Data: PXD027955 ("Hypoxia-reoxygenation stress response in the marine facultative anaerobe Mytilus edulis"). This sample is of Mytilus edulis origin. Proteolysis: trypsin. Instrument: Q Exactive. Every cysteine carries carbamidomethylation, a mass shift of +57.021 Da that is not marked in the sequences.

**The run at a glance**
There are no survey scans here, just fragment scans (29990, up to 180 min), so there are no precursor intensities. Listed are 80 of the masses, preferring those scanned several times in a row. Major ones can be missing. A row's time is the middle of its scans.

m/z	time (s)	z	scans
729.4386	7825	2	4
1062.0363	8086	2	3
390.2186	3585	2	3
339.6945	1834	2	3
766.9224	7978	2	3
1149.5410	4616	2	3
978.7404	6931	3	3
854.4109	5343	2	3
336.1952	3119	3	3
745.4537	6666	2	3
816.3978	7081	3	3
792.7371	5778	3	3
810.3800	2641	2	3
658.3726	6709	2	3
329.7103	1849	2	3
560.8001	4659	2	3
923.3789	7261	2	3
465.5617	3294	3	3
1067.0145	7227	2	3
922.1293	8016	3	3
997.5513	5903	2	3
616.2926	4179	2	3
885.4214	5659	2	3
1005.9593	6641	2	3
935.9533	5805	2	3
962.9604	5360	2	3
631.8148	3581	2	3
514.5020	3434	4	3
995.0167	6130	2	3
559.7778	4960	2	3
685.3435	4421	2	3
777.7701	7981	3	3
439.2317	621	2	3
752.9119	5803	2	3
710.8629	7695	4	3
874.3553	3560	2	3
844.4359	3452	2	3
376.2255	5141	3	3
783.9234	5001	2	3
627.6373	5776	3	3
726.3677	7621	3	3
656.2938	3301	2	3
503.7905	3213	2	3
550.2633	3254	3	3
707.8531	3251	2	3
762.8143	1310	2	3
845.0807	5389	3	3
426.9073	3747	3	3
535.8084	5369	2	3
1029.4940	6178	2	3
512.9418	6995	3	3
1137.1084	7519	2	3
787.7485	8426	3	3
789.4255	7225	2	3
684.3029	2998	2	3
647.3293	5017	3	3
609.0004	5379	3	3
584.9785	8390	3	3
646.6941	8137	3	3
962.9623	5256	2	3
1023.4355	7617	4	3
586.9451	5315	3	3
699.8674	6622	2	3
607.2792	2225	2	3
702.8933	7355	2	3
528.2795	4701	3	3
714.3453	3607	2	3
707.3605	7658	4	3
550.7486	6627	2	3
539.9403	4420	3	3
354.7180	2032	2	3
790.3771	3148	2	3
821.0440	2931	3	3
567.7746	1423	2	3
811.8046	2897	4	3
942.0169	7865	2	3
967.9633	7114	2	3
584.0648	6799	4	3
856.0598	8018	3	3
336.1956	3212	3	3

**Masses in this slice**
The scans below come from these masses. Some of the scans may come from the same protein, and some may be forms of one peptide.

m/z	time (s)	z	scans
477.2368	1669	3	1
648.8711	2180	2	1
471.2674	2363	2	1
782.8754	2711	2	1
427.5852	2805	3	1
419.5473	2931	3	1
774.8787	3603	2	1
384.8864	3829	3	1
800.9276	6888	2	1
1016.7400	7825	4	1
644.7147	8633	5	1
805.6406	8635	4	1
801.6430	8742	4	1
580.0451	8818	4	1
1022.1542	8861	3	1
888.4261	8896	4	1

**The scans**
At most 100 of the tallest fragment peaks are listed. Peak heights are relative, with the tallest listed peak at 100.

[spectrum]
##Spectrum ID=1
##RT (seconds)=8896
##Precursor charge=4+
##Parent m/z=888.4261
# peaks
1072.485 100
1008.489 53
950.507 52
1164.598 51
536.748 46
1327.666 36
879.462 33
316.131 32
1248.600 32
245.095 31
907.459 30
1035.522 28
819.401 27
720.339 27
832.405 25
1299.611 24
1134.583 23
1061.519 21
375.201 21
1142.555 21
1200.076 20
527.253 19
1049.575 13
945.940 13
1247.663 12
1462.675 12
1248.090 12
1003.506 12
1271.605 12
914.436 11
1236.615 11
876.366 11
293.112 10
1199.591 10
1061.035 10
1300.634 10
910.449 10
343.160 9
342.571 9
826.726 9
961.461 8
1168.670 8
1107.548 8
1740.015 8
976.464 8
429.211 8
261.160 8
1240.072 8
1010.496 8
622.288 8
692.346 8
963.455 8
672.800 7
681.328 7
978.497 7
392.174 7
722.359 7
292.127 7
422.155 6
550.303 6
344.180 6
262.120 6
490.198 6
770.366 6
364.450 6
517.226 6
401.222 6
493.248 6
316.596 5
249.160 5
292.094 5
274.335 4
Peptide: LFNLDVFEYELYNPM(+15.99)ALYGAVPVMM(+15.99)AHNEK
P(correct): 45%
Other possibilities: LFNLDVFEYELYNPM(+15.99)ALYGAVPVM(+15.99)MAHNEK (confidence 45%)
Source protein: Glucosidase II subunit alpha (MEDL_10364, A0A8S3QER1)
Fragment annotation, taking the likeliest candidate: y9+ 1072.49, y9-CH4SO+ 1008.49, y9++ 536.75, internal-PM(+15.99)A 316.13, y12+ 1299.61, b3+ 375.20, y4+ 527.25, y17++ 945.94, y13+ 1462.68, y7+ 876.37, internal-NLD 343.16, b8-NH3+ 961.46, internal-PM(+15.99)AL 429.21, b2+ 261.16, y6-CH4SO+ 681.33, b8+ 978.50, internal-YGA 292.13, internal-EYE 422.16
Looks chimeric with: AVPNYDSVEEGEKLVQTALENFGR (3+), giving y4+ 493.25, y5+ 622.29, y8+ 907.46, y9+ 1035.52, y10+ 1134.58, y11+ 1247.66

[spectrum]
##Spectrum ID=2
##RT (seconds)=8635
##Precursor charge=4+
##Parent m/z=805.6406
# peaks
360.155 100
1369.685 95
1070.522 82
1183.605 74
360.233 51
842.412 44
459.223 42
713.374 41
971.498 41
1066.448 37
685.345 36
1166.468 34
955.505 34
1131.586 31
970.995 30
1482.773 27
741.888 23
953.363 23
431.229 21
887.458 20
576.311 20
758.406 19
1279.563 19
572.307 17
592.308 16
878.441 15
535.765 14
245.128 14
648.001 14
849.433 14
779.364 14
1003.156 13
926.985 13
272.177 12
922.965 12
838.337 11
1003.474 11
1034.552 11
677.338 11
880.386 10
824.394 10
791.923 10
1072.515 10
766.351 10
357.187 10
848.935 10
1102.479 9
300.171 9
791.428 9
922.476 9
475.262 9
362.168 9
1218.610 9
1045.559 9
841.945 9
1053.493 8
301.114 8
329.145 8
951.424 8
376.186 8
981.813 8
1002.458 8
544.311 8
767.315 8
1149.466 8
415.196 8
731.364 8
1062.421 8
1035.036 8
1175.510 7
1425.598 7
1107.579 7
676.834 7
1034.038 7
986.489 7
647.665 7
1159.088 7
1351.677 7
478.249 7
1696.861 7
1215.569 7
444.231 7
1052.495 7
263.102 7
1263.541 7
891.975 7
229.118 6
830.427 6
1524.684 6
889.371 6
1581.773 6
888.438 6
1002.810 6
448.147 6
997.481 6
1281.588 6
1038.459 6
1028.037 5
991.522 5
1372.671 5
Peptide: NVDANM(+15.99)DKFDIPFDVIWLDIEHTDGKR
P(correct): 99%
Source protein: Glucosidase II subunit alpha (MEDL_10364, A0A8S3QER1)
Fragment annotation: internal-PFD 360.16, y11+ 1369.69, y9+ 1070.52, y10+ 1183.61, y3+ 360.23, y7+ 842.41, internal-PFDV 459.22, y6+ 713.37, y16++ iso1 971.50, y11++ 685.35, b10+ 1166.47, y8+ 955.51, y16++ 971.00, y12+ 1482.77, y12++ 741.89, y5+ 576.31, b11+ 1279.56, internal-PFDVI 572.31, y10++ 592.31, y9++ 535.77, internal-PF 245.13, y16+++ iso1 648.00, y14++ iso1 849.43, internal-IW-CO 272.18, y11-NH3++ iso1 677.34, y7-H2O+ 824.39, y13++ iso1 791.92, y6++ 357.19, y14++ 848.94, b10-CH4SO+ 1102.48, internal-IW 300.17, y13++ 791.43, y15++ 922.48, y4+ 475.26, internal-FDV 362.17, y9-NH3+ 1053.49, internal-DAN 301.11, b3+ 329.15, internal-FDI 376.19, internal-WLD 415.20, y11-NH3++ 676.83, y16+++ 647.67, y11-H2O+ 1351.68, y8++ 478.25, y14+ 1696.86, b11-CH4SO+ 1215.57, internal-FD 263.10, internal-DI 229.12, y25+++ 1002.81, internal-DANM(+15.99) 448.15

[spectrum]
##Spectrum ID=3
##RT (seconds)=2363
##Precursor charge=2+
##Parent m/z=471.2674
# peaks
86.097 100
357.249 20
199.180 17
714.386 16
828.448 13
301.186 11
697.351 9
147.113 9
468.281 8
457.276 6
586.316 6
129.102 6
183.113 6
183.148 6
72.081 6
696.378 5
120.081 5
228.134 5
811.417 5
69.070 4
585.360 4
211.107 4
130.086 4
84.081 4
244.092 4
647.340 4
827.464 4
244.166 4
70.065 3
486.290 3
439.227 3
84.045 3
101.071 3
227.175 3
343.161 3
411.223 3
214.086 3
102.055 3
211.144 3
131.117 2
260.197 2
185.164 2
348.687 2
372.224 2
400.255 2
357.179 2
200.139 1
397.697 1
Peptide: INEVEPIK
P(correct): 99%
Source protein: Glucosidase II subunit alpha (MEDL_10364, A0A8S3QER1)
Fragment annotation: imm. L/I 86.10, y3+ 357.25, y7+ 828.45, y1+ 147.11, y4-H2O+ 468.28, y1-H2O+ 129.10, internal-PI-CO 183.15, imm. V 72.08, b2+ 228.13, y7-NH3+ 811.42, y5+ 585.36, b2-NH3+ 211.11, y1-NH3+ 130.09, imm. K-NH3 84.08, internal-NE 244.09, imm. P 70.07, y4+ 486.29, imm. E-H2O 84.05, internal-NEV 343.16, imm. E 102.06, internal-PI 211.14, y2+ 260.20, b3+ 357.18, a2+ 200.14

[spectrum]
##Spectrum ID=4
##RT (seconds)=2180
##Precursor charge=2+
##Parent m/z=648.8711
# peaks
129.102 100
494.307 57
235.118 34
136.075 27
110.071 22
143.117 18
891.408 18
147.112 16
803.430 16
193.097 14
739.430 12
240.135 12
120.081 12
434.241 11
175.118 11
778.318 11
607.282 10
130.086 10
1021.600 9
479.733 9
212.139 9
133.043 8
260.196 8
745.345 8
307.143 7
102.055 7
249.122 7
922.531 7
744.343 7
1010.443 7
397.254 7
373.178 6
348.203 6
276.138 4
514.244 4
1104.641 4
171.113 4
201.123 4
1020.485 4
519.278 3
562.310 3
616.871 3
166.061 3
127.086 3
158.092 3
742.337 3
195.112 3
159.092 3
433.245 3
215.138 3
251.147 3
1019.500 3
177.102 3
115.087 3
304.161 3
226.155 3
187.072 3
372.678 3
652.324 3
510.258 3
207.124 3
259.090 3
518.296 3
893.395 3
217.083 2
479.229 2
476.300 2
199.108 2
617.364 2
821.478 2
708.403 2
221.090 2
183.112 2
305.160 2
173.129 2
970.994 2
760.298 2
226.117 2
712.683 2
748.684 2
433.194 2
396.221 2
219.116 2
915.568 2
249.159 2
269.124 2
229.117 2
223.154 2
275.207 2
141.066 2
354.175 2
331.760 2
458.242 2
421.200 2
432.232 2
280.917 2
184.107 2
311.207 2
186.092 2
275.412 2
Peptide: KM(+15.99)VTIVDPHLK
P(correct): 99%
Source protein: Glucosidase II subunit alpha (MEDL_10364, A0A8S3QER1)
Fragment annotation: y1-H2O+ 129.10, y4+ 494.31, imm. H 110.07, y1+ 147.11, b7+ 803.43, b7-CH4SO+ 739.43, y1-NH3+ 130.09, y9+ 1021.60, b2-CH4SO+ 212.14, y2+ 260.20, y8+ 922.53, y3+ 397.25, internal-PHL 348.20, b2+ 276.14, y10-CH4SO+ 1104.64, b9++ 519.28, precursor-CH4SO++ 616.87, y4-H2O+ 476.30, y7+ 821.48, y6+ 708.40, b4-H2O+ 458.24, b3-CH4SO+ 311.21

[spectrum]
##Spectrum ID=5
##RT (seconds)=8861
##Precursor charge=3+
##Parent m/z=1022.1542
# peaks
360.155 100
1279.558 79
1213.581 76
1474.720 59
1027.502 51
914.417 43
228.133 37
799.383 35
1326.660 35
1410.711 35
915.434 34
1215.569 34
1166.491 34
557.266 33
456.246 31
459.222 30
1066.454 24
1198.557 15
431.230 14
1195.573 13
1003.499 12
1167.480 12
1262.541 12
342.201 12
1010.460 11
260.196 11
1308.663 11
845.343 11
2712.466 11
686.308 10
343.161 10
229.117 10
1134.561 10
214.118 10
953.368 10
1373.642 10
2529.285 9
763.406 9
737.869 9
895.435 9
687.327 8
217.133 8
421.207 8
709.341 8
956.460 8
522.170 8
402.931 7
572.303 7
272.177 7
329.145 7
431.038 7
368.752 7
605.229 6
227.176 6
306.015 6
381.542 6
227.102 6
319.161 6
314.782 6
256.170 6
Peptide: NVDANM(+15.99)DKFDIPFDVIWLDIEHTDGK as its M+1 isotope
P(correct): 90%
Source protein: Glucosidase II subunit alpha (MEDL_10364, A0A8S3QER1)
Fragment annotation: internal-PFD 360.16, b11+ 1279.56, y10+ 1213.58, y9+ 1027.50, y8+ 914.42, y11+ 1326.66, y5+ 557.27, internal-PFDV 459.22, y10-H2O+ 1195.57, b11-NH3+ 1262.54, internal-LDI 342.20, y11-H2O+ 1308.66, y6+ 686.31, internal-DI 229.12, b2+ 214.12, internal-PFDVI 572.30, b3+ 329.15, y3+ 319.16

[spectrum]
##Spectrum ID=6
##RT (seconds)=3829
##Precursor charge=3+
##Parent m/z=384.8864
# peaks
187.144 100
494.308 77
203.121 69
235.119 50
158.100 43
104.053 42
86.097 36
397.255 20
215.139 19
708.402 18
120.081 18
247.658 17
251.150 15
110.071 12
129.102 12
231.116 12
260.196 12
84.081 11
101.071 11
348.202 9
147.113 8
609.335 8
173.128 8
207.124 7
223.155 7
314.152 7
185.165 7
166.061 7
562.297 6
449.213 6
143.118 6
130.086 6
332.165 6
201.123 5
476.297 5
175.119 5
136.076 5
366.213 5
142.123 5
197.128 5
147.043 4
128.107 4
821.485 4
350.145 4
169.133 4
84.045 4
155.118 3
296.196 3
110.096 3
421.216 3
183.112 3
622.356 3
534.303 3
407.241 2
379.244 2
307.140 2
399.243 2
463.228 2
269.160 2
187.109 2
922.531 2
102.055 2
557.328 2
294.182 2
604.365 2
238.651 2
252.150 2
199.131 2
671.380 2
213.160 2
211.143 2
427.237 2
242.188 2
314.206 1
Relative to scan 4, the neutral mass is about 144.09 Da lighter. Shared peaks include that scan's y1+, y2+, y3+, y4+, y6+, y7+ and y8+.
Peptide: MVTIVDPHLK
P(correct): 99%
Source protein: Glucosidase II subunit alpha (MEDL_10364, A0A8S3QER1)
Fragment annotation: internal-TI-CO 187.14, y4+ 494.31, a2+ 203.12, internal-PH 235.12, imm. M 104.05, imm. L/I 86.10, y3+ 397.26, internal-TI 215.14, y6+ 708.40, y4++ 247.66, internal-HL 251.15, imm. H 110.07, y1-H2O+ 129.10, b2+ 231.12, y2+ 260.20, imm. K-NH3 84.08, internal-PHL 348.20, y1+ 147.11, y5+ 609.34, internal-VT-CO 173.13, internal-PH-CO 207.12, internal-HL-CO 223.16, b3-H2O+ 314.15, internal-IV-CO 185.17, internal-VDPH 449.21, y1-NH3+ 130.09, b3+ 332.17, internal-VT 201.12, y4-H2O+ 476.30, internal-TI-H2O 197.13, y7+ 821.49, internal-DPH 350.15, internal-VTI-H2O 296.20, internal-VT-H2O 183.11, y3-H2O+ 379.24, internal-DPHL 463.23, y8+ 922.53, y3++ 199.13, internal-IV 213.16, b4-H2O+ 427.24, y2-H2O+ 242.19, internal-VTI 314.21

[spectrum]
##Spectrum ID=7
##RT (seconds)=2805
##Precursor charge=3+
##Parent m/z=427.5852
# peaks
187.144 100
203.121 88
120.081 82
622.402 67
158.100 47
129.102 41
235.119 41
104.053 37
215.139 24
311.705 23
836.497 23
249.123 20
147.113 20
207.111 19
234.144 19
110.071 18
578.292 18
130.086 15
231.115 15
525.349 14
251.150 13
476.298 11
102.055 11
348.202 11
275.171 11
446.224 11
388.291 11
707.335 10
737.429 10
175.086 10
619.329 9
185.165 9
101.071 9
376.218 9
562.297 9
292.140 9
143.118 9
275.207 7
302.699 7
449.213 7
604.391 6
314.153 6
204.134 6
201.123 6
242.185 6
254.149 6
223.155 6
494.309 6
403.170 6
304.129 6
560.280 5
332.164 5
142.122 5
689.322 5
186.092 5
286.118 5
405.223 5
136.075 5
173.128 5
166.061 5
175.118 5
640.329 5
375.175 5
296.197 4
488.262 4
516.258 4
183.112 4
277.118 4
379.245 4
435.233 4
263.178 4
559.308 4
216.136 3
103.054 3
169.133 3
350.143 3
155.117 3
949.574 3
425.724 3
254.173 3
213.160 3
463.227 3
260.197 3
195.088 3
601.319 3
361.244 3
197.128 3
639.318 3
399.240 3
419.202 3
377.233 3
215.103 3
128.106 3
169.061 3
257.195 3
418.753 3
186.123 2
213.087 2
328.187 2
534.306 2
Relative to scan 6, this peptide measures about 128.10 Da heavier. Shared peaks include scan 6's b2+, b3+ and y1+. Moved by the same mass, divided by the ion's charge: scan 6's y2+ to 388.29 (y3+ here), y3+ to 525.35 (y4+ here), y3++ to 263.18 (y4++ here), y4+ to 622.40 (y5+ here), y4++ to 311.71 (y5++ here).
Peptide: MVTIVDPHLKK
P(correct): 99%
Source protein: Glucosidase II subunit alpha (MEDL_10364, A0A8S3QER1)
Fragment annotation: a2+ 203.12, y5+ 622.40, y1-H2O+ 129.10, imm. M 104.05, y5++ 311.71, y7+ 836.50, y1+ 147.11, imm. H 110.07, y1-NH3+ 130.09, b2+ 231.12, y4+ 525.35, internal-PHLK 476.30, internal-PHL 348.20, y3+ 388.29, y6+ 737.43, y2+ 275.21, internal-VDPH 449.21, b3-H2O+ 314.15, b3+ 332.16, internal-HLK 379.25, y4++ 263.18, b10-NH3++ 559.31, internal-DPH 350.14, y8+ 949.57, internal-DPHL 463.23, y2-H2O+ 257.20, y7++ 418.75, internal-IVD 328.19

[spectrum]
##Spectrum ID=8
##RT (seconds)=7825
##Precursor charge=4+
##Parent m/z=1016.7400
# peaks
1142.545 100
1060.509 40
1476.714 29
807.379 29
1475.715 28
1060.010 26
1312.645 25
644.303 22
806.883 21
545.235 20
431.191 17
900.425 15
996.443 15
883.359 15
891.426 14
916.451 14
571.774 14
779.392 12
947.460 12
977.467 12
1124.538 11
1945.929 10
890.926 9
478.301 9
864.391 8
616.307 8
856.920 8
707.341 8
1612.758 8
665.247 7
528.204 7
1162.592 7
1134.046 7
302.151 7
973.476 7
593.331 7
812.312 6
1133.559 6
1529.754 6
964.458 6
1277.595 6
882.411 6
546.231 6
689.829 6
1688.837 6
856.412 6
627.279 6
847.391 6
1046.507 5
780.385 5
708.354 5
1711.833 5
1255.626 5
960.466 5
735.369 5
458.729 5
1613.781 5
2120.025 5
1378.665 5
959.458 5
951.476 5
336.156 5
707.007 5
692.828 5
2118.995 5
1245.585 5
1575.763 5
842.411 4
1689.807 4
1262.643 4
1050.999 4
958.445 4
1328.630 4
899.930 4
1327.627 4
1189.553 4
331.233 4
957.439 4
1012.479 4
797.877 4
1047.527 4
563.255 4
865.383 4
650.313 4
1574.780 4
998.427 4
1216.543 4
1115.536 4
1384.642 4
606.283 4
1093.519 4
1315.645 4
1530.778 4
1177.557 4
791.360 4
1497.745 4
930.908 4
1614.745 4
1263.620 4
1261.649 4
Peptide: SFTDSKPHGPSSVGLDVSFPGFENVYGIPEHADDFALK
P(correct): 99%
Source protein: Glucosidase II subunit alpha (MEDL_10364, A0A8S3QER1)
Fragment annotation: y10+ 1142.55, y19++ iso1 1060.51, y13+ iso1 1476.71, b16++ iso1 807.38, y13+ 1475.72, y19++ 1060.01, y12+ 1312.65, internal-PGFENV 644.30, b16++ 806.88, internal-PGFEN 545.24, internal-PGFE 431.19, b8+ 900.43, b18-NH3++ 891.43, y8+ 916.45, y10++ 571.77, y7+ 779.39, y10-H2O+ 1124.54, b19+ 1945.93, b18-H2O++ 890.93, y4+ 478.30, b17++ iso1 856.92, y19+++ iso1 707.34, b16+ 1612.76, internal-FPG 302.15, b19++ 973.48, y5+ 593.33, y20++ 1133.56, b19-H2O++ 964.46, b8-H2O+ 882.41, y15+ 1688.84, b17++ 856.41, y6+ 708.35, b17+ 1711.83, y11+ 1255.63, y8++ 458.73, b3+ 336.16, y19+++ 707.01, b14++ 692.83, y19+ 2119.00, b24++ 1245.59, y19-H2O++ 1051.00, b9+ iso1 958.45, b13+ iso1 1328.63, b18++ 899.93, b13+ 1327.63, y3+ 331.23, b9+ 957.44, precursor-NH3++++ 1012.48, b16-H2O++ 797.88, y10-NH3++ 563.26, y14+ 1574.78, b22-NH3++ 1115.54, b14+ 1384.64, b15+ 1497.75

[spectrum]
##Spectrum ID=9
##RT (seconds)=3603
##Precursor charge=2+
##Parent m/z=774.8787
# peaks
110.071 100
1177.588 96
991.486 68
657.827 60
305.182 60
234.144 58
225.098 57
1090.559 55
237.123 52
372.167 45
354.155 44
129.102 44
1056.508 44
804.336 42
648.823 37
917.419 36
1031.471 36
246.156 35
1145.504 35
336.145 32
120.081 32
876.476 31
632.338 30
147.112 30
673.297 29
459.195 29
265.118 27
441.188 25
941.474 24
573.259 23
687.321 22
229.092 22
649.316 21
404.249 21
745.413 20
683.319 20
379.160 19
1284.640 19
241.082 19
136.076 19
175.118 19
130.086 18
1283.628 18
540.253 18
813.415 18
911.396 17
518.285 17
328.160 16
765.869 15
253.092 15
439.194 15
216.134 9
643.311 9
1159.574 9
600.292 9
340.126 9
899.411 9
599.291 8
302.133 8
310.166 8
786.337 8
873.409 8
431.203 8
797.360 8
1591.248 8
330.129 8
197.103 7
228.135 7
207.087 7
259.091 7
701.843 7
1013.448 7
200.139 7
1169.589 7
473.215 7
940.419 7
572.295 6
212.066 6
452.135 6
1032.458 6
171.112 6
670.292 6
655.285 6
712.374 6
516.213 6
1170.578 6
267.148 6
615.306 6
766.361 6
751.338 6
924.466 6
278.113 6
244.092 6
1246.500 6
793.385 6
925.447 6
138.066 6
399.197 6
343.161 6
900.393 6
Peptide: FSHSVDMINNVASK
P(correct): 99%
Source protein: Glucosidase II subunit alpha (MEDL_10364, A0A8S3QER1)
Fragment annotation: imm. H 110.07, y11+ 1177.59, y9+ 991.49, y12++ 657.83, y3+ 305.18, y2+ 234.14, internal-SH 225.10, y10+ 1090.56, b3+ 372.17, b3-H2O+ 354.16, y1-H2O+ 129.10, b7+ 804.34, y12-H2O++ 648.82, b8+ 917.42, b9+ 1031.47, b10+ 1145.50, imm. F 120.08, y6+ 632.34, y1+ 147.11, b6+ 673.30, b4+ 459.20, b4-H2O+ 441.19, b10++ 573.26, internal-NN 229.09, y4+ 404.25, y7+ 745.41, y1-NH3+ 130.09, b5-H2O+ 540.25, y5+ 518.29, internal-NNV 328.16, precursor-H2O++ 765.87, internal-HSVD 439.19, y2-H2O+ 216.13, y11-H2O+ 1159.57, b8-H2O+ 899.41, internal-SVD 302.13, a4+ 431.20, internal-SH-CO 197.10, internal-IN 228.14, internal-SH-H2O 207.09, b9-H2O+ 1013.45, internal-IN-CO 200.14, internal-MINN 473.22, internal-VA 171.11, b6-H2O+ 655.29, y6-NH3+ 615.31, precursor-NH3++ 766.36, internal-NNVA 399.20

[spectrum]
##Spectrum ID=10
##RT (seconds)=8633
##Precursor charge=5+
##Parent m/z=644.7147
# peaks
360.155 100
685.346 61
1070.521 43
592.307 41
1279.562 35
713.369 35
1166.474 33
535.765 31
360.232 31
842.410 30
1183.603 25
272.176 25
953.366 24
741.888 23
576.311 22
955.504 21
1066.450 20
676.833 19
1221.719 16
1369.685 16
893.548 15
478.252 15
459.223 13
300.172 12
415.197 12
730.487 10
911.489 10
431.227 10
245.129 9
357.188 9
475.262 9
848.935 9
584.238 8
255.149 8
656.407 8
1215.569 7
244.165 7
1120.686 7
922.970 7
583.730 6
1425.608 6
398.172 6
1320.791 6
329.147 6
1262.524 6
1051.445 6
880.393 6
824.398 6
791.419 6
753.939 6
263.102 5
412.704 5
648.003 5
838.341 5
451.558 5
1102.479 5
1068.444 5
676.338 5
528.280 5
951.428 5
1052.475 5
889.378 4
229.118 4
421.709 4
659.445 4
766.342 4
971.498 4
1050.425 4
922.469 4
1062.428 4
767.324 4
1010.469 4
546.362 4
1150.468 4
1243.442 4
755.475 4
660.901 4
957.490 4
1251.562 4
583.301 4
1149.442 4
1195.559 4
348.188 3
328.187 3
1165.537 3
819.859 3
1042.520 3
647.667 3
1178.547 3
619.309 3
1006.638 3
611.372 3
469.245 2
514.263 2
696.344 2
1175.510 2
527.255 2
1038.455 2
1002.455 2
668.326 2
The same neutral mass as scan 2, at another charge and at about the same time. Recurring here: scan 2's y10++, y11+, y11++, y12++, y13++, y14++, y15++ and y16+++.
Peptide: NVDANM(+15.99)DKFDIPFDVIWLDIEHTDGKR
P(correct): 99%
Source protein: Glucosidase II subunit alpha (MEDL_10364, A0A8S3QER1)
Fragment annotation: internal-PFD 360.16, y11++ 685.35, y9+ 1070.52, y10++ 592.31, b11+ 1279.56, y6+ 713.37, b10+ 1166.47, y9++ 535.77, y3+ 360.23, y7+ 842.41, y10+ 1183.60, internal-IW-CO 272.18, y12++ 741.89, y5+ 576.31, y11-NH3++ 676.83, y11+ 1369.69, y8++ 478.25, internal-PFDV 459.22, internal-IW 300.17, internal-WLD 415.20, internal-PF 245.13, y6++ 357.19, y4+ 475.26, y14++ 848.94, b11-CH4SO+ 1215.57, y15++ iso1 922.97, b3+ 329.15, b11-NH3+ 1262.52, b9+ 1051.45, y7-H2O+ 824.40, y13++ 791.42, internal-FD 263.10, y7-H2O++ 412.70, y16+++ iso1 648.00, b10-CH4SO+ 1102.48, y11-H2O++ 676.34, internal-IWLD 528.28, internal-DI 229.12, y7++ 421.71, y15++ 922.47, b17-NH3++ 1010.47, a11+ 1251.56, y10-H2O++ 583.30, b10-NH3+ 1149.44, internal-DVI 328.19, b14++ 819.86, y16+++ 647.67, y8-H2O++ 469.25, internal-DVIW 514.26, y6-NH3+ 696.34, y9-NH3++ 527.26

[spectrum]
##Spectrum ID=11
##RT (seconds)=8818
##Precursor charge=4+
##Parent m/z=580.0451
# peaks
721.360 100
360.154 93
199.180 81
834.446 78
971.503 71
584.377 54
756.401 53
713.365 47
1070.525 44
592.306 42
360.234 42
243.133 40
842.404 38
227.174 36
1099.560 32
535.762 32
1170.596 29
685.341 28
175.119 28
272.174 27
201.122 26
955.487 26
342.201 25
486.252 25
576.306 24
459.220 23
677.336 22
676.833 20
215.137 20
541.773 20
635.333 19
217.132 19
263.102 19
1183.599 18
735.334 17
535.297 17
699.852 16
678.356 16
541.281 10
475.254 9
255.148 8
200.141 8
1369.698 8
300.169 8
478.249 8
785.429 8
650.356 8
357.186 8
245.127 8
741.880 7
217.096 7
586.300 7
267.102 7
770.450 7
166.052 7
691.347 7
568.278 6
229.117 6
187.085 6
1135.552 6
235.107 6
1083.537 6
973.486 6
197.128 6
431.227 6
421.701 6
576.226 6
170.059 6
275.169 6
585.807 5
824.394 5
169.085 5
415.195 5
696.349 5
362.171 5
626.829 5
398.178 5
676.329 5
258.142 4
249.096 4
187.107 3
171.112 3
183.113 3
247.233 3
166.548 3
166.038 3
Peptide: FDIPFDVIWLDIEHTDGKR as its M+1 isotope
P(correct): 99%
Source protein: Glucosidase II subunit alpha (MEDL_10364, A0A8S3QER1)
Fragment annotation: internal-PFD 360.15, y6+ 713.37, y9+ 1070.53, y10++ 592.31, y3+ 360.23, y7+ 842.40, y9++ 535.76, y11++ 685.34, y1+ 175.12, y8+ 955.49, internal-LDI 342.20, y5+ 576.31, internal-PFDV 459.22, y11-NH3++ iso1 677.34, y11-NH3++ 676.83, b2+ 263.10, y10+ 1183.60, b6+ 735.33, y4+ 475.25, y11+ 1369.70, y8++ 478.25, y6++ 357.19, y12++ 741.88, a2+ 235.11, y7++ 421.70, y7-H2O+ 824.39, internal-WLD 415.20, y6-NH3+ 696.35, internal-FDV 362.17, y11-H2O++ 676.33

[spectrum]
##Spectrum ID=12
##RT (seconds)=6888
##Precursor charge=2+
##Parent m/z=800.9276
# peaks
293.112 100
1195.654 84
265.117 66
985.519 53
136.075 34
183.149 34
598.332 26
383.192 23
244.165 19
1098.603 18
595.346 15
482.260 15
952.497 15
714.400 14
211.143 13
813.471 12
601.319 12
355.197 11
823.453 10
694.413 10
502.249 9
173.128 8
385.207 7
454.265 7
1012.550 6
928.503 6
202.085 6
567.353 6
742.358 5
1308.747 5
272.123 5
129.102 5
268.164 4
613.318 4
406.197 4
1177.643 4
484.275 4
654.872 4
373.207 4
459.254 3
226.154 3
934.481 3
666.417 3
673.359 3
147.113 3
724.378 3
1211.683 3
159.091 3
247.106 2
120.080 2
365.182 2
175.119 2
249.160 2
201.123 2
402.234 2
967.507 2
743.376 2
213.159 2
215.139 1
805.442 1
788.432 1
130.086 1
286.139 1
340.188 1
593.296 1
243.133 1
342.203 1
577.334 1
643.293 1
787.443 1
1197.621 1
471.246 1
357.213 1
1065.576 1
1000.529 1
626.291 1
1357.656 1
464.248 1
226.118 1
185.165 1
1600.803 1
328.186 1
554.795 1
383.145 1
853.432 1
Peptide: YEIPIGDVLVEEPK
P(correct): 99%
Source protein: Glucosidase II subunit alpha (MEDL_10364, A0A8S3QER1)
Fragment annotation: b2+ 293.11, y11+ 1195.65, a2+ 265.12, y9+ 985.52, imm. Y 136.08, internal-IP-CO 183.15, y11++ 598.33, internal-PIGD 383.19, y2+ 244.17, y10+ 1098.60, internal-PIGDVL 595.35, internal-PIGDV 482.26, y6+ 714.40, internal-IP 211.14, y7+ 813.47, y5+ 601.32, y3-H2O+ 355.20, y4+ 502.25, internal-IGDV 385.21, y8+ 928.50, y12+ 1308.75, internal-GDV 272.12, y1-H2O+ 129.10, internal-PIG 268.16, b3+ 406.20, y11-H2O+ 1177.64, y12++ 654.87, y3+ 373.21, y2-H2O+ 226.15, b6+ 673.36, y1+ 147.11, y9-H2O+ 967.51, internal-VL 213.16, internal-EI-CO 215.14, y1-NH3+ 130.09, internal-IGD 286.14, internal-EIP 340.19, internal-EI 243.13, internal-LVE 342.20, internal-LVEE 471.25, b9+ 1000.53, internal-VL-CO 185.17, internal-DVL 328.19

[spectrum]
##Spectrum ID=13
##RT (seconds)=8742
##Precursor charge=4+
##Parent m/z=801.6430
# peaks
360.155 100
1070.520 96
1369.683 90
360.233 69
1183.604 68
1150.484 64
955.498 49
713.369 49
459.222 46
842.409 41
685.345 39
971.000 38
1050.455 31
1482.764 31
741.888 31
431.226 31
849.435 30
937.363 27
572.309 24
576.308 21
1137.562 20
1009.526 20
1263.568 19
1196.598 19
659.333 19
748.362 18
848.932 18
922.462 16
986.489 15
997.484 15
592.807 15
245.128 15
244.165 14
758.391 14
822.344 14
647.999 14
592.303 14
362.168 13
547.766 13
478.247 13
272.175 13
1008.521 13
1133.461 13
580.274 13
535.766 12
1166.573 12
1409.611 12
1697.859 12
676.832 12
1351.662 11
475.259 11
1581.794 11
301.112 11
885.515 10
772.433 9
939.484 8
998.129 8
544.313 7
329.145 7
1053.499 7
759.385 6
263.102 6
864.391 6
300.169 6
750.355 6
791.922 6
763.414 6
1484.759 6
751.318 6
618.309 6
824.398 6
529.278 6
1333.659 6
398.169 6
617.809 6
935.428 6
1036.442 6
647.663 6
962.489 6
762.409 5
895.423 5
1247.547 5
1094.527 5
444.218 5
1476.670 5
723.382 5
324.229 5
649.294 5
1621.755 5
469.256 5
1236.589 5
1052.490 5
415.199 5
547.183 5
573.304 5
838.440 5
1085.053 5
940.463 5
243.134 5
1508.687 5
Against scan 2, the neutral mass is about 15.99 Da lighter. Recurring here: that scan's y11+, y11++, y12+, y12++, y14++, y15++, y16++ and y16+++. Moved by the same mass, divided by the ion's charge: scan 2's b10+ to 1150.48, b11+ to 1263.57, y25+++ to 997.48.
Peptide: NVDANMDKFDIPFDVIWLDIEHTDGKR
P(correct): 99%
Source protein: Glucosidase II subunit alpha (MEDL_10364, A0A8S3QER1)
Fragment annotation: internal-PFD 360.16, y9+ 1070.52, y11+ 1369.68, y3+ 360.23, y10+ 1183.60, b10+ 1150.48, y8+ 955.50, y6+ 713.37, internal-PFDV 459.22, y7+ 842.41, y11++ 685.35, y16++ 971.00, y12+ 1482.76, y12++ 741.89, y14++ iso1 849.44, internal-PFDVI 572.31, y5+ 576.31, b11+ 1263.57, y25++++ 748.36, y14++ 848.93, y15++ 922.46, y25+++ 997.48, y10++ iso1 592.81, internal-PF 245.13, y10++ 592.30, internal-FDV 362.17, y8++ 478.25, internal-IW-CO 272.18, b10-NH3+ 1133.46, y9++ 535.77, y10-NH3+ 1166.57, y11-NH3++ 676.83, y11-H2O+ 1351.66, y4+ 475.26, internal-DAN 301.11, b3+ 329.15, y9-NH3+ 1053.50, internal-FD 263.10, internal-IW 300.17, y7-H2O+ 824.40, y16+++ 647.66, y16-NH3++ 962.49, internal-WLD 415.20, y18++ 1085.05, internal-IE 243.13

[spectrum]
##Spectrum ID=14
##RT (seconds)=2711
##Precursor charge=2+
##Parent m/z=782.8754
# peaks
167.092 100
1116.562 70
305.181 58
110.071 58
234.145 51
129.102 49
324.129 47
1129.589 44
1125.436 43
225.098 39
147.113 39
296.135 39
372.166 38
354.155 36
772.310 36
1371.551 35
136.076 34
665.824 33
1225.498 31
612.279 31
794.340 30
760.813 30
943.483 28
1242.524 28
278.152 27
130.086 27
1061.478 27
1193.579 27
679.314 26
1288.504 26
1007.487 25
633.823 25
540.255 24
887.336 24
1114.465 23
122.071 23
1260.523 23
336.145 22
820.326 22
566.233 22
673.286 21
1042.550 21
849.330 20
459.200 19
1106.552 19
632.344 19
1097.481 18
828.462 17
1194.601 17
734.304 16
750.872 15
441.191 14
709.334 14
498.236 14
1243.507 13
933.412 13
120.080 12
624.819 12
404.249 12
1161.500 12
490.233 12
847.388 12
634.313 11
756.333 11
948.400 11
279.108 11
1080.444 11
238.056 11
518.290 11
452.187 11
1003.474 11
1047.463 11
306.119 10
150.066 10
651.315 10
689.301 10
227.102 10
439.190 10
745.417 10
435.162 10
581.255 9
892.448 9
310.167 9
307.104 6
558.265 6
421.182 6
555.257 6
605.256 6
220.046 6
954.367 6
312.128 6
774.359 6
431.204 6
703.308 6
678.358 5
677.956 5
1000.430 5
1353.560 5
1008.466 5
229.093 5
Against scan 9, the neutral mass is about 15.99 Da heavier. The peaks in common include that scan's b6+, y1+, y2+, y3+, y4+, y5+, y6+ and y7+. Moved by the same mass, divided by the ion's charge: scan 9's b7+ to 820.33, b8+ to 933.41, b9+ to 1047.46, b10+ to 1161.50, b10++ to 581.26.
Peptide: FSHSVDM(+15.99)INNVASK
P(correct): 99%
Source protein: Glucosidase II subunit alpha (MEDL_10364, A0A8S3QER1)
Fragment annotation: y3+ 305.18, imm. H 110.07, y2+ 234.15, y1-H2O+ 129.10, y11-CH4SO+ 1129.59, y1+ 147.11, b3+ 372.17, b3-H2O+ 354.16, y12++ 665.82, y9-CH4SO+ 943.48, y1-NH3+ 130.09, y11+ 1193.58, y9+ 1007.49, y12-CH4SO++ 633.82, b5-H2O+ 540.26, b7+ 820.33, b6+ 673.29, y10-CH4SO+ 1042.55, b4+ 459.20, y10+ 1106.55, y6+ 632.34, precursor-CH4SO++ 750.87, b4-H2O+ 441.19, y13++ 709.33, b8+ 933.41, imm. F 120.08, y4+ 404.25, b10+ 1161.50, b7-CH4SO+ 756.33, y5+ 518.29, b9+ 1047.46, internal-HSVD 439.19, y7+ 745.42, b10++ 581.26, y8+ 892.45, b5+ 558.27, internal-SHS 312.13, precursor-NH3++ 774.36, a4+ 431.20

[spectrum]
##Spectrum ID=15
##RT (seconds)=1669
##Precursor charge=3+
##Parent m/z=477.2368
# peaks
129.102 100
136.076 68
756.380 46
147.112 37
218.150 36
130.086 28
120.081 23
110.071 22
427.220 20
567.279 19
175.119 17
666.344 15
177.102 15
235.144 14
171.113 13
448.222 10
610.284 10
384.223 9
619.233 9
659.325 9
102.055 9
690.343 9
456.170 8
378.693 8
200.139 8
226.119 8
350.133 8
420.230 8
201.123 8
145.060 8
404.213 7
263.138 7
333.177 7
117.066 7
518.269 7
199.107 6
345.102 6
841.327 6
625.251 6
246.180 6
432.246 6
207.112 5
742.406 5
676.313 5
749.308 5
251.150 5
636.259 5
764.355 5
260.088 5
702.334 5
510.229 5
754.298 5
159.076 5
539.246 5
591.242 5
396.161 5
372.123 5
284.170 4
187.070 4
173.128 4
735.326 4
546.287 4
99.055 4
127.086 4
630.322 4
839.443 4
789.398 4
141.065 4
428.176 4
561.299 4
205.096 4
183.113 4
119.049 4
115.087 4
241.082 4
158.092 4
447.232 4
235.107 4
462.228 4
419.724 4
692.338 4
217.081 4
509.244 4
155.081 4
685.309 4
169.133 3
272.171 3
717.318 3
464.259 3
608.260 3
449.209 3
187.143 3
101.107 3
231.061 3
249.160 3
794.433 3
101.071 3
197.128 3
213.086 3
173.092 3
Peptide: KDDNYKVYADAK
P(correct): 99%
Source protein: Glucosidase II subunit alpha (MEDL_10364, A0A8S3QER1)
Fragment annotation: y1-H2O+ 129.10, imm. Y 136.08, y1+ 147.11, y2+ 218.15, y1-NH3+ 130.09, y5+ 567.28, y6+ 666.34, b5-NH3+ 619.23, b4-NH3+ 456.17, y2-H2O+ 200.14, b2-H2O+ 226.12, internal-YAD 350.13, y2-NH3+ 201.12, y4+ 404.21, y3+ 333.18, internal-DDN 345.10, b5+ 636.26, b6+ 764.36, a1+ 101.11, y7+ 794.43

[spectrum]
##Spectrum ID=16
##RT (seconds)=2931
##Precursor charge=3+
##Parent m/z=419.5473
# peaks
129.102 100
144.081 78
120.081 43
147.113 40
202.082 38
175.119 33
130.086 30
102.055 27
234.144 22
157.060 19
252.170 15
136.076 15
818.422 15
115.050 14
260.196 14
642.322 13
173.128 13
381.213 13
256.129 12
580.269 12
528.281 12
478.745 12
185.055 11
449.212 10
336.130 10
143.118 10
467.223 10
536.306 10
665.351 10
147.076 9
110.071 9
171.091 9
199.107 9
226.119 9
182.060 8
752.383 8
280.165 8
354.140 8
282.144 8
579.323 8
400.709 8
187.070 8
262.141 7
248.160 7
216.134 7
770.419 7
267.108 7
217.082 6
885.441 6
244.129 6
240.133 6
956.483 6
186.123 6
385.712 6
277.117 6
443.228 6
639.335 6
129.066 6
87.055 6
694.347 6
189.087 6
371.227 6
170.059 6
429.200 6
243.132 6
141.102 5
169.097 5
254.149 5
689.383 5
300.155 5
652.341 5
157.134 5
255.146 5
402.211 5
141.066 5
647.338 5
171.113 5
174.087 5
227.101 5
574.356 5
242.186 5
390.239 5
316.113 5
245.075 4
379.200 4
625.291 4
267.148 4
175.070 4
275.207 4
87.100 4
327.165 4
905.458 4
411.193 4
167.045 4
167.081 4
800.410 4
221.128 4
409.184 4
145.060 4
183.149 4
Peptide: SNVADKNFFSK
P(correct): 99%
Source protein: Glucosidase II subunit alpha (MEDL_10364, A0A8S3QER1)
Fragment annotation: y1-H2O+ 129.10, imm. F 120.08, y1+ 147.11, b2+ 202.08, y1-NH3+ 130.09, y2+ 234.14, y5+ 642.32, y3+ 381.21, y4-NH3++ 256.13, y4+ 528.28, y8++ 478.75, b2-NH3+ 185.06, y2-H2O+ 216.13, y6+ 770.42, y7+ 885.44, y8+ 956.48, y6++ 385.71, y7++ 443.23, imm. N 87.06, a2+ 174.09, y5-NH3+ 625.29, internal-NFF 409.18

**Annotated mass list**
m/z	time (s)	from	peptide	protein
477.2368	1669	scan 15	KDDNYKVYADAK	Glucosidase II subunit alpha (A0A8S3QER1)
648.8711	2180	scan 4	KM(+15.99)VTIVDPHLK	Glucosidase II subunit alpha (A0A8S3QER1)
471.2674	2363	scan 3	INEVEPIK	Glucosidase II subunit alpha (A0A8S3QER1)
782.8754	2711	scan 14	FSHSVDM(+15.99)INNVASK	Glucosidase II subunit alpha (A0A8S3QER1)
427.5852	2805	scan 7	MVTIVDPHLKK	Glucosidase II subunit alpha (A0A8S3QER1)
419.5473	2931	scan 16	SNVADKNFFSK	Glucosidase II subunit alpha (A0A8S3QER1)
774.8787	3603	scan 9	FSHSVDMINNVASK	Glucosidase II subunit alpha (A0A8S3QER1)
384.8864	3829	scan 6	MVTIVDPHLK	Glucosidase II subunit alpha (A0A8S3QER1)
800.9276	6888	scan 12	YEIPIGDVLVEEPK	Glucosidase II subunit alpha (A0A8S3QER1)
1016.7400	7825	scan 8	SFTDSKPHGPSSVGLDVSFPGFENVYGIPEHADDFALK	Glucosidase II subunit alpha (A0A8S3QER1)
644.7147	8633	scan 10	NVDANM(+15.99)DKFDIPFDVIWLDIEHTDGKR	Glucosidase II subunit alpha (A0A8S3QER1)
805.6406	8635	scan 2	NVDANM(+15.99)DKFDIPFDVIWLDIEHTDGKR	Glucosidase II subunit alpha (A0A8S3QER1)
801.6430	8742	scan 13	NVDANMDKFDIPFDVIWLDIEHTDGKR	Glucosidase II subunit alpha (A0A8S3QER1)
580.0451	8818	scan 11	FDIPFDVIWLDIEHTDGKR as its M+1 isotope	Glucosidase II subunit alpha (A0A8S3QER1)
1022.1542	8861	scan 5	NVDANM(+15.99)DKFDIPFDVIWLDIEHTDGK as its M+1 isotope	Glucosidase II subunit alpha (A0A8S3QER1)
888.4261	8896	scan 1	LFNLDVFEYELYNPM(+15.99)ALYGAVPVMM(+15.99)AHNEK (site uncertain)	Glucosidase II subunit alpha (A0A8S3QER1)

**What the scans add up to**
- Scans 1, 2, 3, 4, 5, 6, 7, 8, 9, 10, 11, 12, 13, 14, 15 and 16: 13 peptides of Glucosidase II subunit alpha (MEDL_10364, A0A8S3QER1). These scans cover residues 96-103, 106-119, 207-244, 254-283, 302-312, 382-408, 417-430 and 433-455 of its 903 residues.